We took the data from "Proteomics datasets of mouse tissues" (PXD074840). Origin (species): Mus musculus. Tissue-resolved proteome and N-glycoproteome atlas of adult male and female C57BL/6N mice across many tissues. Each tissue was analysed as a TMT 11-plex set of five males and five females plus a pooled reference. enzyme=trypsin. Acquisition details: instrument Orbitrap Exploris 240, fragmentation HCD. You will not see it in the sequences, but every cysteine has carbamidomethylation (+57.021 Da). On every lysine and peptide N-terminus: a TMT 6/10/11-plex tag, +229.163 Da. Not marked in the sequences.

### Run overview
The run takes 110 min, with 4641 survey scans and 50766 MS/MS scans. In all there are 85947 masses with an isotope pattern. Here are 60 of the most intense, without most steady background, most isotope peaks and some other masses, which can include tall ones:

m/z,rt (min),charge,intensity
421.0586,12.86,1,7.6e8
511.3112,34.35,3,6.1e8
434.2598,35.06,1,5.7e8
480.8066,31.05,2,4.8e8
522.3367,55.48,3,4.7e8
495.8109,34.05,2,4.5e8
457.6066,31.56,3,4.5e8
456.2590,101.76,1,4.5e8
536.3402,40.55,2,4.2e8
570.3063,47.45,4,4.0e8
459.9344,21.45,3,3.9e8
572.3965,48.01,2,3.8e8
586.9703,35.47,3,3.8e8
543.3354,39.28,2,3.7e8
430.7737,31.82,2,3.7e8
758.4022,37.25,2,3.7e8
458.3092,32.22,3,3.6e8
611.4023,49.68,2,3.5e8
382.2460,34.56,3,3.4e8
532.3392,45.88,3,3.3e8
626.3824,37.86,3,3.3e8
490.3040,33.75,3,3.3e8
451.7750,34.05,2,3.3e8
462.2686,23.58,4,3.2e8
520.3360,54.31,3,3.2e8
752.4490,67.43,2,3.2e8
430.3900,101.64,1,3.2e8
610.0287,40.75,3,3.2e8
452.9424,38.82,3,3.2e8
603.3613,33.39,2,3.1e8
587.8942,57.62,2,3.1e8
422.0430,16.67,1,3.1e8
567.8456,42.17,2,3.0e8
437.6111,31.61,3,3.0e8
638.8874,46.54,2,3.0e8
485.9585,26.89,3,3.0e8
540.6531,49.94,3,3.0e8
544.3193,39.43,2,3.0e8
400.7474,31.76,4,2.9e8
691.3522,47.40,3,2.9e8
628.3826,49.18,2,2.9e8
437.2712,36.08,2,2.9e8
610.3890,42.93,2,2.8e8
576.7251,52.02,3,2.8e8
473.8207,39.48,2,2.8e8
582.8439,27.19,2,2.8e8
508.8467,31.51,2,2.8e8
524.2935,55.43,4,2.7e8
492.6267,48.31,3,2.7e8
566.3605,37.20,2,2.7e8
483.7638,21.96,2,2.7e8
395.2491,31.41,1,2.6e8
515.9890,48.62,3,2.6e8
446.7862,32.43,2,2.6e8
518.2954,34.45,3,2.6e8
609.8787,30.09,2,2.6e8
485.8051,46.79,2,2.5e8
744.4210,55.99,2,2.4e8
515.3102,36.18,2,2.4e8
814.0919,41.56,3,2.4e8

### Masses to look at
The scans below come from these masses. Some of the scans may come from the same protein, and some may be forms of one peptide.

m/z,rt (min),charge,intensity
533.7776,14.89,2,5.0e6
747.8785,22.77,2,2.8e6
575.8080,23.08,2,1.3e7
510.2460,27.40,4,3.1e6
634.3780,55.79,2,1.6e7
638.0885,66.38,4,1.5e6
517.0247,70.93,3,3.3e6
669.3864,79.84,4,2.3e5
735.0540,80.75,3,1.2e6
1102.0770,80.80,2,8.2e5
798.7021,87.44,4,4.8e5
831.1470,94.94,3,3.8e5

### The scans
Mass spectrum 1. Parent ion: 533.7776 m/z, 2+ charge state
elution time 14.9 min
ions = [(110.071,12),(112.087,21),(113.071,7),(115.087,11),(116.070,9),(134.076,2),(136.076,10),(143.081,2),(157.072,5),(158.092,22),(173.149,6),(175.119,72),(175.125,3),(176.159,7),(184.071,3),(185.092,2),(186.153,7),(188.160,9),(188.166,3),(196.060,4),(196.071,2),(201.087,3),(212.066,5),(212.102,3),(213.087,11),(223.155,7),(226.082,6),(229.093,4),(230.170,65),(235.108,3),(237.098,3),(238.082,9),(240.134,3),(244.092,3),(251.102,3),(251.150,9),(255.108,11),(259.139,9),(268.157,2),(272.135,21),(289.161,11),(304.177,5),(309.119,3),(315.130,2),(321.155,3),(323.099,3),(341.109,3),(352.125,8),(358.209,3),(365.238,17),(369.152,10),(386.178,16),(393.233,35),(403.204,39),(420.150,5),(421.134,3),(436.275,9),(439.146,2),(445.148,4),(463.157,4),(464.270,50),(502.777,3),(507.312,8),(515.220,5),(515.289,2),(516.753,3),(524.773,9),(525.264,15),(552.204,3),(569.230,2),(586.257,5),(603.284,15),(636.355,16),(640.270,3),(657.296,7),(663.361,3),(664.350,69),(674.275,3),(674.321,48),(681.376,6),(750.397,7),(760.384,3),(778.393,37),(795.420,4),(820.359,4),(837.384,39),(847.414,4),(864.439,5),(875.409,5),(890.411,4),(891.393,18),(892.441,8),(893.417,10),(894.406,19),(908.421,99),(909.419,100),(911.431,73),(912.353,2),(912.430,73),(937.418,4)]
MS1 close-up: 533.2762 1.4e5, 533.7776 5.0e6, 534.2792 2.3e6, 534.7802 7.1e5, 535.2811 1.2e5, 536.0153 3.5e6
Fragment ions: y1+ +R 175.119; y2+ +N 289.161; y3+ +N 403.204; y5+ +AE 603.284; y6+ +A 674.321; b1+ +Y 393.233; b2+ +A 464.270; b4+ +AE 664.350; b5+ +N 778.393; b6+ +N 892.441; y1-NH3+ 158.092; y2-NH3+ 272.135; y3-NH3+ 386.178; y4-NH3+ 515.220; y5-NH3+ 586.257; y6-NH3+ 657.296; b5-H2O+ 760.384; b6-NH3+ 875.409; a1+ 365.238; a2+ 436.275; a3+ 507.312; a4+ 636.355; a5+ 750.397; a6+ 864.439; parent-H2O++ 524.773; parent-NH3++ 525.264; int AEN 315.130; Imm-R-NH3 112.087; Imm-Y 136.076; cleaved tag 230.170
Suggested sequence: YAAENNR
ID confidence: 0.98
Could also be: none
Protein: Adenosine kinase (Adk, P55264)

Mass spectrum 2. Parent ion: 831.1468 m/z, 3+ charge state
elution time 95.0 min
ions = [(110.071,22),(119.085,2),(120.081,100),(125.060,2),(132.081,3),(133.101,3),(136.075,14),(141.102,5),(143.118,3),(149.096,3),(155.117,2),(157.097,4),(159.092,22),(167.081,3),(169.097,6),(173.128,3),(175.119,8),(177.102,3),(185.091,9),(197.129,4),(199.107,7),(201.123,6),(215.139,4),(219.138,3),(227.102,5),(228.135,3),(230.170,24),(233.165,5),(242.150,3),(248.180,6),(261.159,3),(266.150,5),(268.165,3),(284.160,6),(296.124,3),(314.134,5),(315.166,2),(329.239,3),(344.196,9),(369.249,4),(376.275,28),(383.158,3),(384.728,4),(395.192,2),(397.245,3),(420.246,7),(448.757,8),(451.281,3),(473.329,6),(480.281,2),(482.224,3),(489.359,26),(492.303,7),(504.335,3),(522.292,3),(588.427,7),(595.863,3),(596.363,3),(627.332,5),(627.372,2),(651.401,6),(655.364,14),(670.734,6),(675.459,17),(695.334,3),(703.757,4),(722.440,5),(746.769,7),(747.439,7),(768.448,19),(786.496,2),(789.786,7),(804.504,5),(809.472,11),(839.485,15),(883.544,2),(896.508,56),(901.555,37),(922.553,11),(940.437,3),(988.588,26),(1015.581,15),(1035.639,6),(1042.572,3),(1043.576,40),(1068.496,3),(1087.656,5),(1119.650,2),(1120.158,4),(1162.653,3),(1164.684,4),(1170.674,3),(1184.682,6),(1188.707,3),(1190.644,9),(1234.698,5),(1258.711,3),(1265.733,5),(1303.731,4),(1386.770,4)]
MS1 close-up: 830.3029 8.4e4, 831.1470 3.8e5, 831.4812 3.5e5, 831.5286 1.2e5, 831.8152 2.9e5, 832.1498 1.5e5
Fragment ions: y1+ +K 376.275; y2+ +L 489.359; y3+ +V 588.427; y4+ +S 675.459; y5+ +E 804.504; y6+ +P 901.555; y6++ 451.281; y7+ +S 988.588; y8+ +V 1087.656; y9+ +T 1188.707; y10++ +L 651.401; b1+ +V 329.239; b2+ +Y 492.303; b3+ +Y 655.364; b4+ +I 768.448; b5+ +A 839.485; b6+ +G 896.508; b7+ +F 1043.576; b8+ +F 1190.644; b9+ +L 1303.731; y5-H2O+ 786.496; y6-H2O+ 883.544; b10-H2O+ 1386.770; a3+ 627.372; a7+ 1015.581; a8+ 1162.653; int SP-CO 157.097; int SP-H2O 167.081; int TV-CO 173.128; int SP 185.091; int LT-H2O 197.129; int PE-CO 199.107; int TV 201.123; int LT 215.139; int PE 227.102; int FL-CO 233.165; int IAG 242.150; int FL 261.159; int VSP-H2O 266.150; int VSP 284.160; int SPE-H2O 296.124; int SPE 314.134; Imm-F 120.081; Imm-Y 136.075; cleaved tag 230.170
Suggested sequence: VYYIAGFFLTVSPESVLK
ID confidence: 0.99
Could also be: none
Protein: Adenosine kinase (Adk, P55264)

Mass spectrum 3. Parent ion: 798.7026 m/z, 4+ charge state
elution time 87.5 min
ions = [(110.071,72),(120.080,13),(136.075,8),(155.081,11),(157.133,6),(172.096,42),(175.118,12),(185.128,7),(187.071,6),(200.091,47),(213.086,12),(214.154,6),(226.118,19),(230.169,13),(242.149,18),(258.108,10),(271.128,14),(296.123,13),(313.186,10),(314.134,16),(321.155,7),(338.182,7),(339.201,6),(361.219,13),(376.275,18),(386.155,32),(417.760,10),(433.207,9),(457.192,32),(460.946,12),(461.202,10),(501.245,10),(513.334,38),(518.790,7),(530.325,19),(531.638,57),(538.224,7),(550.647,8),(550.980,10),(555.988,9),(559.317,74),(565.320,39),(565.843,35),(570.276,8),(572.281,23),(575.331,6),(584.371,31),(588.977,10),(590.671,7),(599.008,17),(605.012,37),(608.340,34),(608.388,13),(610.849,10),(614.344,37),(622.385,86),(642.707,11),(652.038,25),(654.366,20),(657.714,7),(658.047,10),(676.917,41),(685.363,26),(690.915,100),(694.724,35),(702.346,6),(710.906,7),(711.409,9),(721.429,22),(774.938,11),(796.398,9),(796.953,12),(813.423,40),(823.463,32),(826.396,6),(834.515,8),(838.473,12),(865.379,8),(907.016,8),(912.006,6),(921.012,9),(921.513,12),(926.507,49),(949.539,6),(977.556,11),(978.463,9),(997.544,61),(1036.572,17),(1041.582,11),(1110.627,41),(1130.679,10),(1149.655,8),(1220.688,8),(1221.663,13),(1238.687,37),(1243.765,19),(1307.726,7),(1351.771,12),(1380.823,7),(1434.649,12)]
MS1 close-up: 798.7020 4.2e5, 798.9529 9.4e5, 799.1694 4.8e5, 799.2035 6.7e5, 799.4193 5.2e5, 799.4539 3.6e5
Fragment ions: y1+ +R 175.118; y2+ +Y 338.182; y3+ +Y 501.245; y4+ +A 572.281; y5+ +L 685.363; y6+ +Q 813.423; y7+ +L 926.507; y8+ +A 997.544; y9+ +L 1110.627; y10+ +Q 1238.687; y11+ +I 1351.771; b5++ 530.325; b6+ +A 1130.679; b6++ 565.843; b7+ +L 1243.765; b7++ 622.385; b8+ +H 1380.823; b8++ 690.915; b8+++ 460.946; b10++ +PD 796.953; b10+++ 531.638; b11+++ +T 565.320; b12++ +F 921.012; b12+++ 614.344; b13++ +I 977.556; b13+++ 652.038; b14++ +Q 1041.582; b14+++ 694.724; y2-NH3+ 321.155; y6-NH3+ 796.398; y10-NH3+ 1221.663; b11-H2O++ 838.473; b12-H2O++ 912.006; int AL-CO 157.133; int AL 185.128; int PD 213.086; int IQ-CO 214.154; int IQ 242.149; int PDT-H2O 296.123; int QLA 313.186; int PDT 314.134; int PDTF 461.202; int PDTFIQ 702.346; Imm-H 110.071; Imm-F 120.080; Imm-Y 136.075; cleaved tag 230.169; b12++ isotope 921.513
Suggested sequence: LTKEEALHPDTFIQLALQLAYYR
ID confidence: 0.99
Could also be: none
Protein: Peroxisomal carnitine O-octanoyltransferase (Crot, Q9DC50)

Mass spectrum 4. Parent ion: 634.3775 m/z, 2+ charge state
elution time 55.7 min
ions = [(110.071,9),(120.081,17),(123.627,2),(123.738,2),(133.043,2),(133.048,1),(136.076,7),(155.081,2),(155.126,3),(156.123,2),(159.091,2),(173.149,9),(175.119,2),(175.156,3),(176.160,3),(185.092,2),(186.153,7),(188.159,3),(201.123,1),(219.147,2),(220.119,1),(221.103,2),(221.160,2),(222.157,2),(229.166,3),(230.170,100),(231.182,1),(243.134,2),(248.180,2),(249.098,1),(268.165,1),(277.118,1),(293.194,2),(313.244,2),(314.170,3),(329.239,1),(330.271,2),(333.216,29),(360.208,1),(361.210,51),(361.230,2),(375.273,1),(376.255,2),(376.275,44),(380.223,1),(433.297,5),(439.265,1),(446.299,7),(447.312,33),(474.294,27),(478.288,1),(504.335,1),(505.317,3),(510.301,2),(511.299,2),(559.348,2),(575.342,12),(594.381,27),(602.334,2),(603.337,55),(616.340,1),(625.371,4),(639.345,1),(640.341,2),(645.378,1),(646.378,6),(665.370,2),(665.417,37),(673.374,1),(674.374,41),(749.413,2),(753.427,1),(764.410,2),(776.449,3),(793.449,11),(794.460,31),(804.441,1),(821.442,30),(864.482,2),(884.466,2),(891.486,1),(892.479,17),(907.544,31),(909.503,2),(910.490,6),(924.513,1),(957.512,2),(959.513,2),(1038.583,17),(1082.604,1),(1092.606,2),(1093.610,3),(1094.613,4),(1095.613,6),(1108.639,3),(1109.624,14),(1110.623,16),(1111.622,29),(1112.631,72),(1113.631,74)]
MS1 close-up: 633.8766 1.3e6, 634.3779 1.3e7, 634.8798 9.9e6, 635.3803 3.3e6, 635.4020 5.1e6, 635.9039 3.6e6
Fragment ions: y1+ +K 376.275; y2+ +A 447.312; y3+ +F 594.381; y4+ +A 665.417; y4++ 333.216; y5+ +E 794.460; y6+ +L 907.544; b1+ +M 361.210; b2+ +L 474.294; b3+ +E 603.337; b4+ +A 674.374; b5+ +F 821.442; b6+ +A 892.479; y5-H2O+ 776.449; a2+ 446.299; a3+ 575.342; a4+ 646.378; a5+ 793.449; a6+ 864.482; parent-H2O++ 625.371; int LE 243.134; int LEA 314.170; Imm-F 120.081; cleaved tag 230.170
Suggested sequence: MLEAFAK
ID confidence: 0.99
Could also be: none
Protein: Peroxisomal carnitine O-octanoyltransferase (Crot, Q9DC50)

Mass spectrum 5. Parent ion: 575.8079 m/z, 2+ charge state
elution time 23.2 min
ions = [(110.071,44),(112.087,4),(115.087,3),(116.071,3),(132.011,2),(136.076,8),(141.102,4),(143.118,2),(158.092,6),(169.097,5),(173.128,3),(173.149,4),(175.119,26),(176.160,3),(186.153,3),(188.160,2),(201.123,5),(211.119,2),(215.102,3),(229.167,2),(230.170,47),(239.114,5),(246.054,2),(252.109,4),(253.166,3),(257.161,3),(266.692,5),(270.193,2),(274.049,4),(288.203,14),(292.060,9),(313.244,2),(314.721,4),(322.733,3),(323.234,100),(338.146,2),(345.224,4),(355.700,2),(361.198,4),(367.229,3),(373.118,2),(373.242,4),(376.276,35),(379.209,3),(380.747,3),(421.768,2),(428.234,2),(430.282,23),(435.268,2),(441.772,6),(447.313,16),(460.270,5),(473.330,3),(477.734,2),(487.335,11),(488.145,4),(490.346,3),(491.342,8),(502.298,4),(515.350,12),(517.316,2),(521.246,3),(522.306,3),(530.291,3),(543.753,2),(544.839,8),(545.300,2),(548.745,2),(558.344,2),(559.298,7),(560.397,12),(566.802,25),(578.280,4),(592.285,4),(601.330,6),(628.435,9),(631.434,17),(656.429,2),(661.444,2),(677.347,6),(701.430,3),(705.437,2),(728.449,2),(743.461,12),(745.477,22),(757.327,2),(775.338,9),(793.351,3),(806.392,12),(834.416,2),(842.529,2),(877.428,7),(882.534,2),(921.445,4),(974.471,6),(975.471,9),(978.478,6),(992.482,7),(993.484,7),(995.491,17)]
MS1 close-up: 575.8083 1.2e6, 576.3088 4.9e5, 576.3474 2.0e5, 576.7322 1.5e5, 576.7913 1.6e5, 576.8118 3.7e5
Fragment ions: y1+ +R 175.119; y3+ +AV 345.224; y7+ 834.416; b3+ +SCT 578.280; b4+ +V 677.347; b5+ +E 806.392; b6+ +A 877.428; y1-NH3+ 158.092; y2-NH3+ 257.161; parent-H2O++ 566.802; Imm-R-NH3 112.087; cleaved tag 230.170
Suggested sequence: SCTVEAVR
ID confidence: 0.90
Could also be: none
Protein: Peroxisomal carnitine O-octanoyltransferase (Crot, Q9DC50)

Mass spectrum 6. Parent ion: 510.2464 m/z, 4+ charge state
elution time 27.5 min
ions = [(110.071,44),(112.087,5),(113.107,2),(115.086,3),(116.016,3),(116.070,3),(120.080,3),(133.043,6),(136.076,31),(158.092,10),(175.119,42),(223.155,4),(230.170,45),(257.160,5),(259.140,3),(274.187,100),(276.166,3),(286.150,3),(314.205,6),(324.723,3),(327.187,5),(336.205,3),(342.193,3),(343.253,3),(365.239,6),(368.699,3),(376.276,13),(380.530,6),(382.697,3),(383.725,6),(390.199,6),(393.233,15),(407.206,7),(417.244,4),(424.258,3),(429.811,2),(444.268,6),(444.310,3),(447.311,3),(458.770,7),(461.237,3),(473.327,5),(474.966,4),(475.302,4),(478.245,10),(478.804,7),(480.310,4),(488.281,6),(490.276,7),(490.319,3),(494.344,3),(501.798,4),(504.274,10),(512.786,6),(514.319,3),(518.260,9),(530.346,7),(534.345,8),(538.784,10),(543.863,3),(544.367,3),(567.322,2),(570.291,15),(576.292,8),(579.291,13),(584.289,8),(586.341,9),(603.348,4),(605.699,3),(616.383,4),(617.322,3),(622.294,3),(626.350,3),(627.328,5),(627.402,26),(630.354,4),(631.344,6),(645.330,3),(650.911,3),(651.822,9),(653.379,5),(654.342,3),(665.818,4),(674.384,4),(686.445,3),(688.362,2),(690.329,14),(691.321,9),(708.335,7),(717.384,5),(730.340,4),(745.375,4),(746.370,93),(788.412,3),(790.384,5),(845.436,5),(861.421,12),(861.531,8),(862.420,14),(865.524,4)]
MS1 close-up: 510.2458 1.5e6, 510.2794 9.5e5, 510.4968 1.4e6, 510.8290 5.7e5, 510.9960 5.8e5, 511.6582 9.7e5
Fragment ions: y1+ +R 175.119; y2+ +T 276.166; y3+ +M 407.206; y4+ +A 478.245; y5+ +T 579.291; y6+ +E 708.335; b1+ +L 343.253; b2+ +H 480.310; b6++ 424.258; b7++ +C 504.274; b8++ +C 584.289; b9++ +Y 665.818; b10++ +E 730.340; y1-NH3+ 158.092; y2-NH3+ 259.140; y6-H2O+ 690.329; Imm-H 110.071; Imm-R-NH3 112.087; Imm-C(cam) 133.043; Imm-Y 136.076; cleaved tag 230.170
Suggested sequence: LHGRPGCCYETAMTR
ID confidence: 0.99
Could also be: none
Protein: Peroxisomal carnitine O-octanoyltransferase (Crot, Q9DC50)

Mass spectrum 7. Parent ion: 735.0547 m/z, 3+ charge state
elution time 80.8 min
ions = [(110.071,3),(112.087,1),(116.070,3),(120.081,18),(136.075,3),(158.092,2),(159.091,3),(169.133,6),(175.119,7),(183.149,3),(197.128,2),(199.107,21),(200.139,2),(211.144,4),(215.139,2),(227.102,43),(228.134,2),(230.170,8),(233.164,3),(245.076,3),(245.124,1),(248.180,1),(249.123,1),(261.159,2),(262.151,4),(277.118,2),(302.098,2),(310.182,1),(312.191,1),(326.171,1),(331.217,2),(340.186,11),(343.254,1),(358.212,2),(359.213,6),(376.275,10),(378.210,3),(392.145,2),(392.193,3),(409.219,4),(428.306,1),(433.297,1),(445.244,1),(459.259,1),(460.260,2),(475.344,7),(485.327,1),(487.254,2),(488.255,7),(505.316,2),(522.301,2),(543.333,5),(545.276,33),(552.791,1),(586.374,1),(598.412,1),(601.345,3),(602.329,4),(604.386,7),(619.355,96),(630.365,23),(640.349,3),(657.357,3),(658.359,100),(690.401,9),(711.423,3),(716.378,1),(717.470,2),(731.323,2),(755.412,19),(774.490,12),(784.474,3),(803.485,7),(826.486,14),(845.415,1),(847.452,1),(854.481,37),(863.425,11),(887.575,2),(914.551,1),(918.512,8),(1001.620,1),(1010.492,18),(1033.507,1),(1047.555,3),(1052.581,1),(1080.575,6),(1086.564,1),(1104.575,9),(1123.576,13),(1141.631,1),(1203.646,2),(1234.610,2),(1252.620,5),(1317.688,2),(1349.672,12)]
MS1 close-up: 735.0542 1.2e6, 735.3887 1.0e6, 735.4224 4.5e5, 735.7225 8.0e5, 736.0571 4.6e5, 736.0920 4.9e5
Fragment ions: y1+ +R 175.119; y2+ +S 262.151; y3+ +F 409.219; y4+ +L 522.301; y5+ +P 619.355; y5++ 310.182; y7+ +ED 863.425; y8+ +F 1010.492; y9+ +L 1123.576; y10+ +E 1252.620; y11+ +P 1349.672; b1+ +E 359.213; b2+ +E 488.255; b3+ +G 545.276; b4+ +L 658.359; b5+ +P 755.412; b6+ +V 854.481; b8+ +PE 1080.575; y1-NH3+ 158.092; y2-NH3+ 245.124; y3-NH3+ 392.193; y5-H2O+ 601.345; y5-NH3+ 602.329; y6-H2O+ 716.378; y7-H2O+ 845.415; y10-H2O+ 1234.610; b4-H2O+ 640.349; a1+ 331.217; a2+ 460.260; a4+ 630.365; a6+ 826.486; a8+ 1052.581; int PV-CO 169.133; int LP-CO 183.149; int PV 197.128; int PE-CO 199.107; int LP 211.144; int PE 227.102; int LF-CO 233.164; int ED 245.076; int FE-CO 249.123; int LF 261.159; int FE 277.118; int VPE 326.171; int PEL 340.186; int PLF 358.212; int FED 392.145; int PLFS 445.244; int PELF 487.254; int PELFED 731.323; Imm-R-NH3 112.087; Imm-F 120.081; cleaved tag 230.170
Suggested sequence: EEGLPVPELFEDPLFSR
ID confidence: 0.99
Could also be: none
Protein: Peroxisomal carnitine O-octanoyltransferase (Crot, Q9DC50)
Likely also present: VVDFIDEGVNIGLEVK (3+), giving y1+ 376.275; b2+ 428.306; y2+ 475.344; b3+ 543.333; y3+ 604.386; b4+ 690.401; y4+ 717.470; y5+ 774.490; b5+ 803.485; y6+ 887.575; b6+ 918.512; y7+ 1001.620; b7+ 1047.555; b8+ 1104.575; b9+ 1203.646; b10+ 1317.688

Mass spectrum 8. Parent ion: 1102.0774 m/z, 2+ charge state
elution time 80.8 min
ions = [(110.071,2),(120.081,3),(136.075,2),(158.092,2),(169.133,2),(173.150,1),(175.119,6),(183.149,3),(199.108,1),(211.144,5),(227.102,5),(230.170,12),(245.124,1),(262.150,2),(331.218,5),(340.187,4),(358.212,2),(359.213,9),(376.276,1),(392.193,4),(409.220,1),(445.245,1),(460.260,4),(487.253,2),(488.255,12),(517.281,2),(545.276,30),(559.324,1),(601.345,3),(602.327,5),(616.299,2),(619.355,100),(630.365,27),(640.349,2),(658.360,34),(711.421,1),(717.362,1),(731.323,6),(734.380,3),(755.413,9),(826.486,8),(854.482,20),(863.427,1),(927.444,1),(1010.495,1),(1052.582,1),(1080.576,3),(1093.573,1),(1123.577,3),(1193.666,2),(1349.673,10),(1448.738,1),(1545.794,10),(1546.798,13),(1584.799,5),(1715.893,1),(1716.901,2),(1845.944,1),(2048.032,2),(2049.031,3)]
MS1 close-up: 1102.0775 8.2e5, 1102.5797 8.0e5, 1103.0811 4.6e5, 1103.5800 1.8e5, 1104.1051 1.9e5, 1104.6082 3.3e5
The same neutral mass as scan 7, at another charge and at about the same time. The peaks in common include that scan's y1+, y2+, y3+, y5+, y7+, y8+, y9+ and y11+.
Fragment ions: y1+ +R 175.119; y2+ +S 262.150; y3+ +F 409.220; y5+ +PL 619.355; y6+ +D 734.380; y7+ +E 863.427; y8+ +F 1010.495; y9+ +L 1123.577; y11+ +PE 1349.673; y12+ +V 1448.738; y13+ +P 1545.794; y15+ +GL 1715.893; b1+ +E 359.213; b2+ +E 488.255; b3+ +G 545.276; b4+ +L 658.360; b5+ +P 755.413; b6+ +V 854.482; b8+ +PE 1080.576; b9+ +L 1193.666; b12+ +FED 1584.799; y1-NH3+ 158.092; y2-NH3+ 245.124; y3-NH3+ 392.193; y5-H2O+ 601.345; y5-NH3+ 602.327; y6-NH3+ 717.362; b4-H2O+ 640.349; a1+ 331.218; a2+ 460.260; a3+ 517.281; a4+ 630.365; a6+ 826.486; a8+ 1052.582; parent-NH3++ 1093.573; int LP-CO 183.149; int PE-CO 199.108; int LP 211.144; int PE 227.102; int PEL 340.187; int PLF 358.212; int PLFS 445.245; int PELF 487.253; int PELFE 616.299; int PELFED 731.323; Imm-F 120.081; cleaved tag 230.170; y13+ isotope 1546.798; y15+ isotope 1716.901
Suggested sequence: EEGLPVPELFEDPLFSR
ID confidence: 0.99
Could also be: none
Protein: Peroxisomal carnitine O-octanoyltransferase (Crot, Q9DC50)

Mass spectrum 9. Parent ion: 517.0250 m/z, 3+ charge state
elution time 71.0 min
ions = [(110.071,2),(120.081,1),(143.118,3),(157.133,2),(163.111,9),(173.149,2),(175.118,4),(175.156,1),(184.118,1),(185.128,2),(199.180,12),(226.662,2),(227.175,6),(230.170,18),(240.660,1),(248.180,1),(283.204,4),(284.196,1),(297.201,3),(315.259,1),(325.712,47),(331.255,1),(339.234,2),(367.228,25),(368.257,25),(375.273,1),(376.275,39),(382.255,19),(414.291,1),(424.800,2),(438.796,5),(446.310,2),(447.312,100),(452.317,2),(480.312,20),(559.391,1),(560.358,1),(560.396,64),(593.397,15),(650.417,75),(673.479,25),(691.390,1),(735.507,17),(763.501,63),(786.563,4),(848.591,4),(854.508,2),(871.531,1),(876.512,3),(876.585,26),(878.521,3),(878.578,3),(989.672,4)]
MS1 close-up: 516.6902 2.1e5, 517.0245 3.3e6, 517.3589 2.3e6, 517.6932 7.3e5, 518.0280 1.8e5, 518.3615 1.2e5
Fragment ions: y1+ +K 376.275; y2+ +A 447.312; y3+ +I 560.396; y4+ +L 673.479; y5+ +L 786.563; b1+ +H 367.228; b1++ 184.118; b2+ +L 480.312; b2++ 240.660; b3+ +L 593.397; b3++ 297.201; b4+ +G 650.417; b4++ 325.712; b5+ +L 763.501; b5++ 382.255; b6+ +L 876.585; b6++ 438.796; b7+ +L 989.672; a1+ 339.234; a2+ 452.317; a5+ 735.507; a6+ 848.591; int IA-CO 157.133; int IA 185.128; int LL-CO 199.180; int LL 227.175; int LLG 284.196; Imm-H 110.071; cleaved tag 230.170
Suggested sequence: HLLGLLLIAK
ID confidence: 0.99
Could also be: none
Protein: Peroxisomal carnitine O-octanoyltransferase (Crot, Q9DC50)

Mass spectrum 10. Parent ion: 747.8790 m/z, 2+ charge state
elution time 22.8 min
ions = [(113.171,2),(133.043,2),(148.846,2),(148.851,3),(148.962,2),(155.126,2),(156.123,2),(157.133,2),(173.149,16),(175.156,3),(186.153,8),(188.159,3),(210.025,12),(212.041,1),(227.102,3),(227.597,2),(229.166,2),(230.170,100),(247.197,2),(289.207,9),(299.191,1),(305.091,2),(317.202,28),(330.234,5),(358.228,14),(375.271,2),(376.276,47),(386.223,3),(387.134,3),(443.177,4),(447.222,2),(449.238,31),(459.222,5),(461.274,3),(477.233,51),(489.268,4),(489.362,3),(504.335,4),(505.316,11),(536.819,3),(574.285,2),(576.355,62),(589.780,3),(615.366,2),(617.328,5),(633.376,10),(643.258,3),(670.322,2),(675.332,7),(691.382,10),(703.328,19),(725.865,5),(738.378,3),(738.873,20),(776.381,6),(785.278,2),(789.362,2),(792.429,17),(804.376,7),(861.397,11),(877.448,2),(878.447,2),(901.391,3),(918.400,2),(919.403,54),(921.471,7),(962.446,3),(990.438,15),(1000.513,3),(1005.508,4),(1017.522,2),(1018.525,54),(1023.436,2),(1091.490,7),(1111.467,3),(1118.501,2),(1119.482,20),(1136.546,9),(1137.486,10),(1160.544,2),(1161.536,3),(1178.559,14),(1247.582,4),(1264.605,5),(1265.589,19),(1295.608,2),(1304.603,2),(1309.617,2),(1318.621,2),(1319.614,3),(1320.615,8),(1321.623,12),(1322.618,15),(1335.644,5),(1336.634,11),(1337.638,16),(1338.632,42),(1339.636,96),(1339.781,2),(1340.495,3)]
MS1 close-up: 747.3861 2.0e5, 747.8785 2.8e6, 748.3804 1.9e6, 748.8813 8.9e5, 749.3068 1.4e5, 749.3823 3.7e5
Fragment ions: y1+ +K 376.276; y2+ +E 505.316; y3+ +A 576.355; y4+ +D 691.382; y5+ +T 792.429; y6+ +E 921.471; y7+ +P 1018.525; y8+ +C 1178.559; y8++ 589.780; b1+ +S 317.202; b2+ +C 477.233; b3+ +P 574.285; b4+ +E 703.328; b5+ +T 804.376; b6+ +D 919.403; b7+ +A 990.438; b8+ +E 1119.482; y7-H2O+ 1000.513; y8-H2O+ 1160.544; y8-NH3+ 1161.536; b2-H2O+ 459.222; b6-H2O+ 901.391; a1+ 289.207; a2+ 449.238; a4+ 675.332; a5+ 776.381; a7+ 962.446; a8+ 1091.490; parent-H2O++ 738.873; int PE 227.102; int CPE 387.134; int PETD 443.177; int PETDAE 643.258; Imm-C(cam) 133.043; cleaved tag 230.170
Suggested sequence: SCPETDAEK
ID confidence: 0.99
Could also be: none
Protein: Peroxisomal carnitine O-octanoyltransferase (Crot, Q9DC50)

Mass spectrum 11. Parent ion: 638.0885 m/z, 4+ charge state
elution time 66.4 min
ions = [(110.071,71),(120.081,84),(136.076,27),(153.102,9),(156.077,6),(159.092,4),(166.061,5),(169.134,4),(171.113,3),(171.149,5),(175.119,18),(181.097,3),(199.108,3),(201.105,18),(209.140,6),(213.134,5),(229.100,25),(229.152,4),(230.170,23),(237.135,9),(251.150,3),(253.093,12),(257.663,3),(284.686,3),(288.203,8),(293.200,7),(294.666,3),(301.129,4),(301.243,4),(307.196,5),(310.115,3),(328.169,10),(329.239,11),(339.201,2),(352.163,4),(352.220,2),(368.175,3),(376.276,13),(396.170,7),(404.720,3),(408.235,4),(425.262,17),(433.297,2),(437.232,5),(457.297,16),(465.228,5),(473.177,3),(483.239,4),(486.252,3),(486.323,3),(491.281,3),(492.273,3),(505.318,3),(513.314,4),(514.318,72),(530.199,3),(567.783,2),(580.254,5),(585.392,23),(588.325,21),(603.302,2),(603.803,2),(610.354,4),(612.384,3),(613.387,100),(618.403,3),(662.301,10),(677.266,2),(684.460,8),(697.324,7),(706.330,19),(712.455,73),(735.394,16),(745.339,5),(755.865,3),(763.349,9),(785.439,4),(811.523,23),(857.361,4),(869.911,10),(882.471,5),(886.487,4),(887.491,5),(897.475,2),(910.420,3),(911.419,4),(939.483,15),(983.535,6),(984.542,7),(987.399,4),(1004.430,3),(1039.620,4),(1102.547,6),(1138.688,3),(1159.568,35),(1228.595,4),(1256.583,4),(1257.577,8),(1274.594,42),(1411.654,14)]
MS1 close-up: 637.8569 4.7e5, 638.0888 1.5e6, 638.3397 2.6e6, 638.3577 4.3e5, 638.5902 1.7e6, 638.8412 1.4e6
Fragment ions: y1+ +R 175.119; y2+ +I 288.203; y3+ +H 425.262; y3++ 213.134; y4+ +Y 588.325; y4++ 294.666; y5+ +F 735.394; y7+ +GF 939.483; y8+ +Y 1102.547; y9+ +G 1159.568; y10+ +N(+0.98) 1274.594; y11+ +H 1411.654; y11++ 706.330; y12++ +V 755.865; y14++ +PM 869.911; b1+ +V 329.239; b2+ +Q 457.297; b3+ +G 514.318; b4+ +V 613.387; b5+ +V 712.455; b6+ +V 811.523; b8+ +PM 1039.620; b9+ +V 1138.688; y3-NH3+ 408.235; y10-NH3+ 1257.577; a1+ 301.243; a3+ 486.323; a4+ 585.392; a5+ 684.460; int PM-CO 201.105; int VH-CO 209.140; int PM 229.100; int VH 237.135; int HI 251.150; int HN(+0.98) 253.093; int YH 301.129; int HN(+0.98)G 310.115; int VPM 328.169; int VHN(+0.98) 352.163; int MVH 368.175; int PMVH 465.228; int HN(+0.98)GY 473.177; int PMVHN(+0.98) 580.254; Imm-H 110.071; Imm-F 120.081; Imm-Y 136.076; cleaved tag 230.170
Suggested sequence: VQGVVVPMVHN(+0.98)GYGFFYHIR
ID confidence: 0.99
Could also be: none
Protein: Peroxisomal carnitine O-octanoyltransferase (Crot, Q9DC50)

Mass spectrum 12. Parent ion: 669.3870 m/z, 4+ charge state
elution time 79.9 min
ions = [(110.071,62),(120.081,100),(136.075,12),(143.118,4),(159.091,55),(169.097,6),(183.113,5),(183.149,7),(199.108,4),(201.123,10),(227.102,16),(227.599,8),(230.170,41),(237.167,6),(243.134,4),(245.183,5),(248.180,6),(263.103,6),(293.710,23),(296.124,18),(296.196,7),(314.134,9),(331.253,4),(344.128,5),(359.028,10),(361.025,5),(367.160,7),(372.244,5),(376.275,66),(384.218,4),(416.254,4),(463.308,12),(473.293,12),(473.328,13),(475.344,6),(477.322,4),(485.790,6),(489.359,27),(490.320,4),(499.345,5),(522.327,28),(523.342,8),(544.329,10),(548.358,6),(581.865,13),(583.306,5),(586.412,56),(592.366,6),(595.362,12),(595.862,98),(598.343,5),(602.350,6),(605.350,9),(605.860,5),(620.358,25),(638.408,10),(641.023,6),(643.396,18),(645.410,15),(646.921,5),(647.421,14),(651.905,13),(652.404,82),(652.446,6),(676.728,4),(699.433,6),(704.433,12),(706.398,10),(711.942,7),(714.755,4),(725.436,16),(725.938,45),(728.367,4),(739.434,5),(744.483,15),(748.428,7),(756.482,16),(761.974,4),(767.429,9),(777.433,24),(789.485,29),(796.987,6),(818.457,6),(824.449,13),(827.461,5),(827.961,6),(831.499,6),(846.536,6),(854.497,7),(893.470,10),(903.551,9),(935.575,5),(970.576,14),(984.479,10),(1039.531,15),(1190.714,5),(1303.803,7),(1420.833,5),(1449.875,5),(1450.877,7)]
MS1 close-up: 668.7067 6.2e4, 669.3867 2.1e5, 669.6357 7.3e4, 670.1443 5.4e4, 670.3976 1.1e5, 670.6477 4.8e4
Fragment ions: y1+ +K 376.275; y2+ +L 489.359; y2++ 245.183; y6+ 935.575; y7++ +K 646.921; y8++ +D 704.433; y10++ +GI 789.485; b2+ +AA 372.244; b3+ +T 473.293; b4+ +F 620.358; b5+ +F 767.429; b6+ +G 824.449; b7+ +C 984.479; y7-NH3++ 638.408; b4-H2O+ 602.350; a4+ 592.366; a5+ 739.434; int GIDK 643.396; Imm-F 120.081; cleaved tag 230.170
Suggested sequence: AATFFGCIGIDKFGEILK
ID confidence: 0.99
Could also be: none
Protein: Adenosine kinase (Adk, P55264)
Likely also present: KEDLVFIFWAPESAPLK (4+), giving y3+ 586.412; y5+ 744.483; b3+ 831.499; y7+ 970.576; b6+ 1190.714; b7+ 1303.803; b8+ 1450.877

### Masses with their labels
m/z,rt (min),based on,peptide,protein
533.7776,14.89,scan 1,YAAENNR,Adk
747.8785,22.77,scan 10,SCPETDAEK,Crot
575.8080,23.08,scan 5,SCTVEAVR,Crot
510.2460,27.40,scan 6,LHGRPGCCYETAMTR,Crot
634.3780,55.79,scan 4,MLEAFAK,Crot
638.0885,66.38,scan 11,VQGVVVPMVHN(+0.98)GYGFFYHIR,Crot
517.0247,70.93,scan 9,HLLGLLLIAK,Crot
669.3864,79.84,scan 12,AATFFGCIGIDKFGEILK,Adk
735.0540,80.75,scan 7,EEGLPVPELFEDPLFSR,Crot
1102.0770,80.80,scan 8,EEGLPVPELFEDPLFSR,Crot
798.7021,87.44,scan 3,LTKEEALHPDTFIQLALQLAYYR,Crot
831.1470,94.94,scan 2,VYYIAGFFLTVSPESVLK,Adk

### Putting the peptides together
- Scans 1, 2 and 12: 3 peptides of Adenosine kinase (Adk, P55264). These scans cover residues 99-116, 180-197 and 201-207 of its 361 residues.
- Scans 3, 4, 5, 6, 7, 8, 9, 10 and 11: 8 peptides of Peroxisomal carnitine O-octanoyltransferase (Crot, Q9DC50). These scans cover residues 408-445, 457-464, 483-489, 506-532, 551-570 and 583-591 of its 612 residues.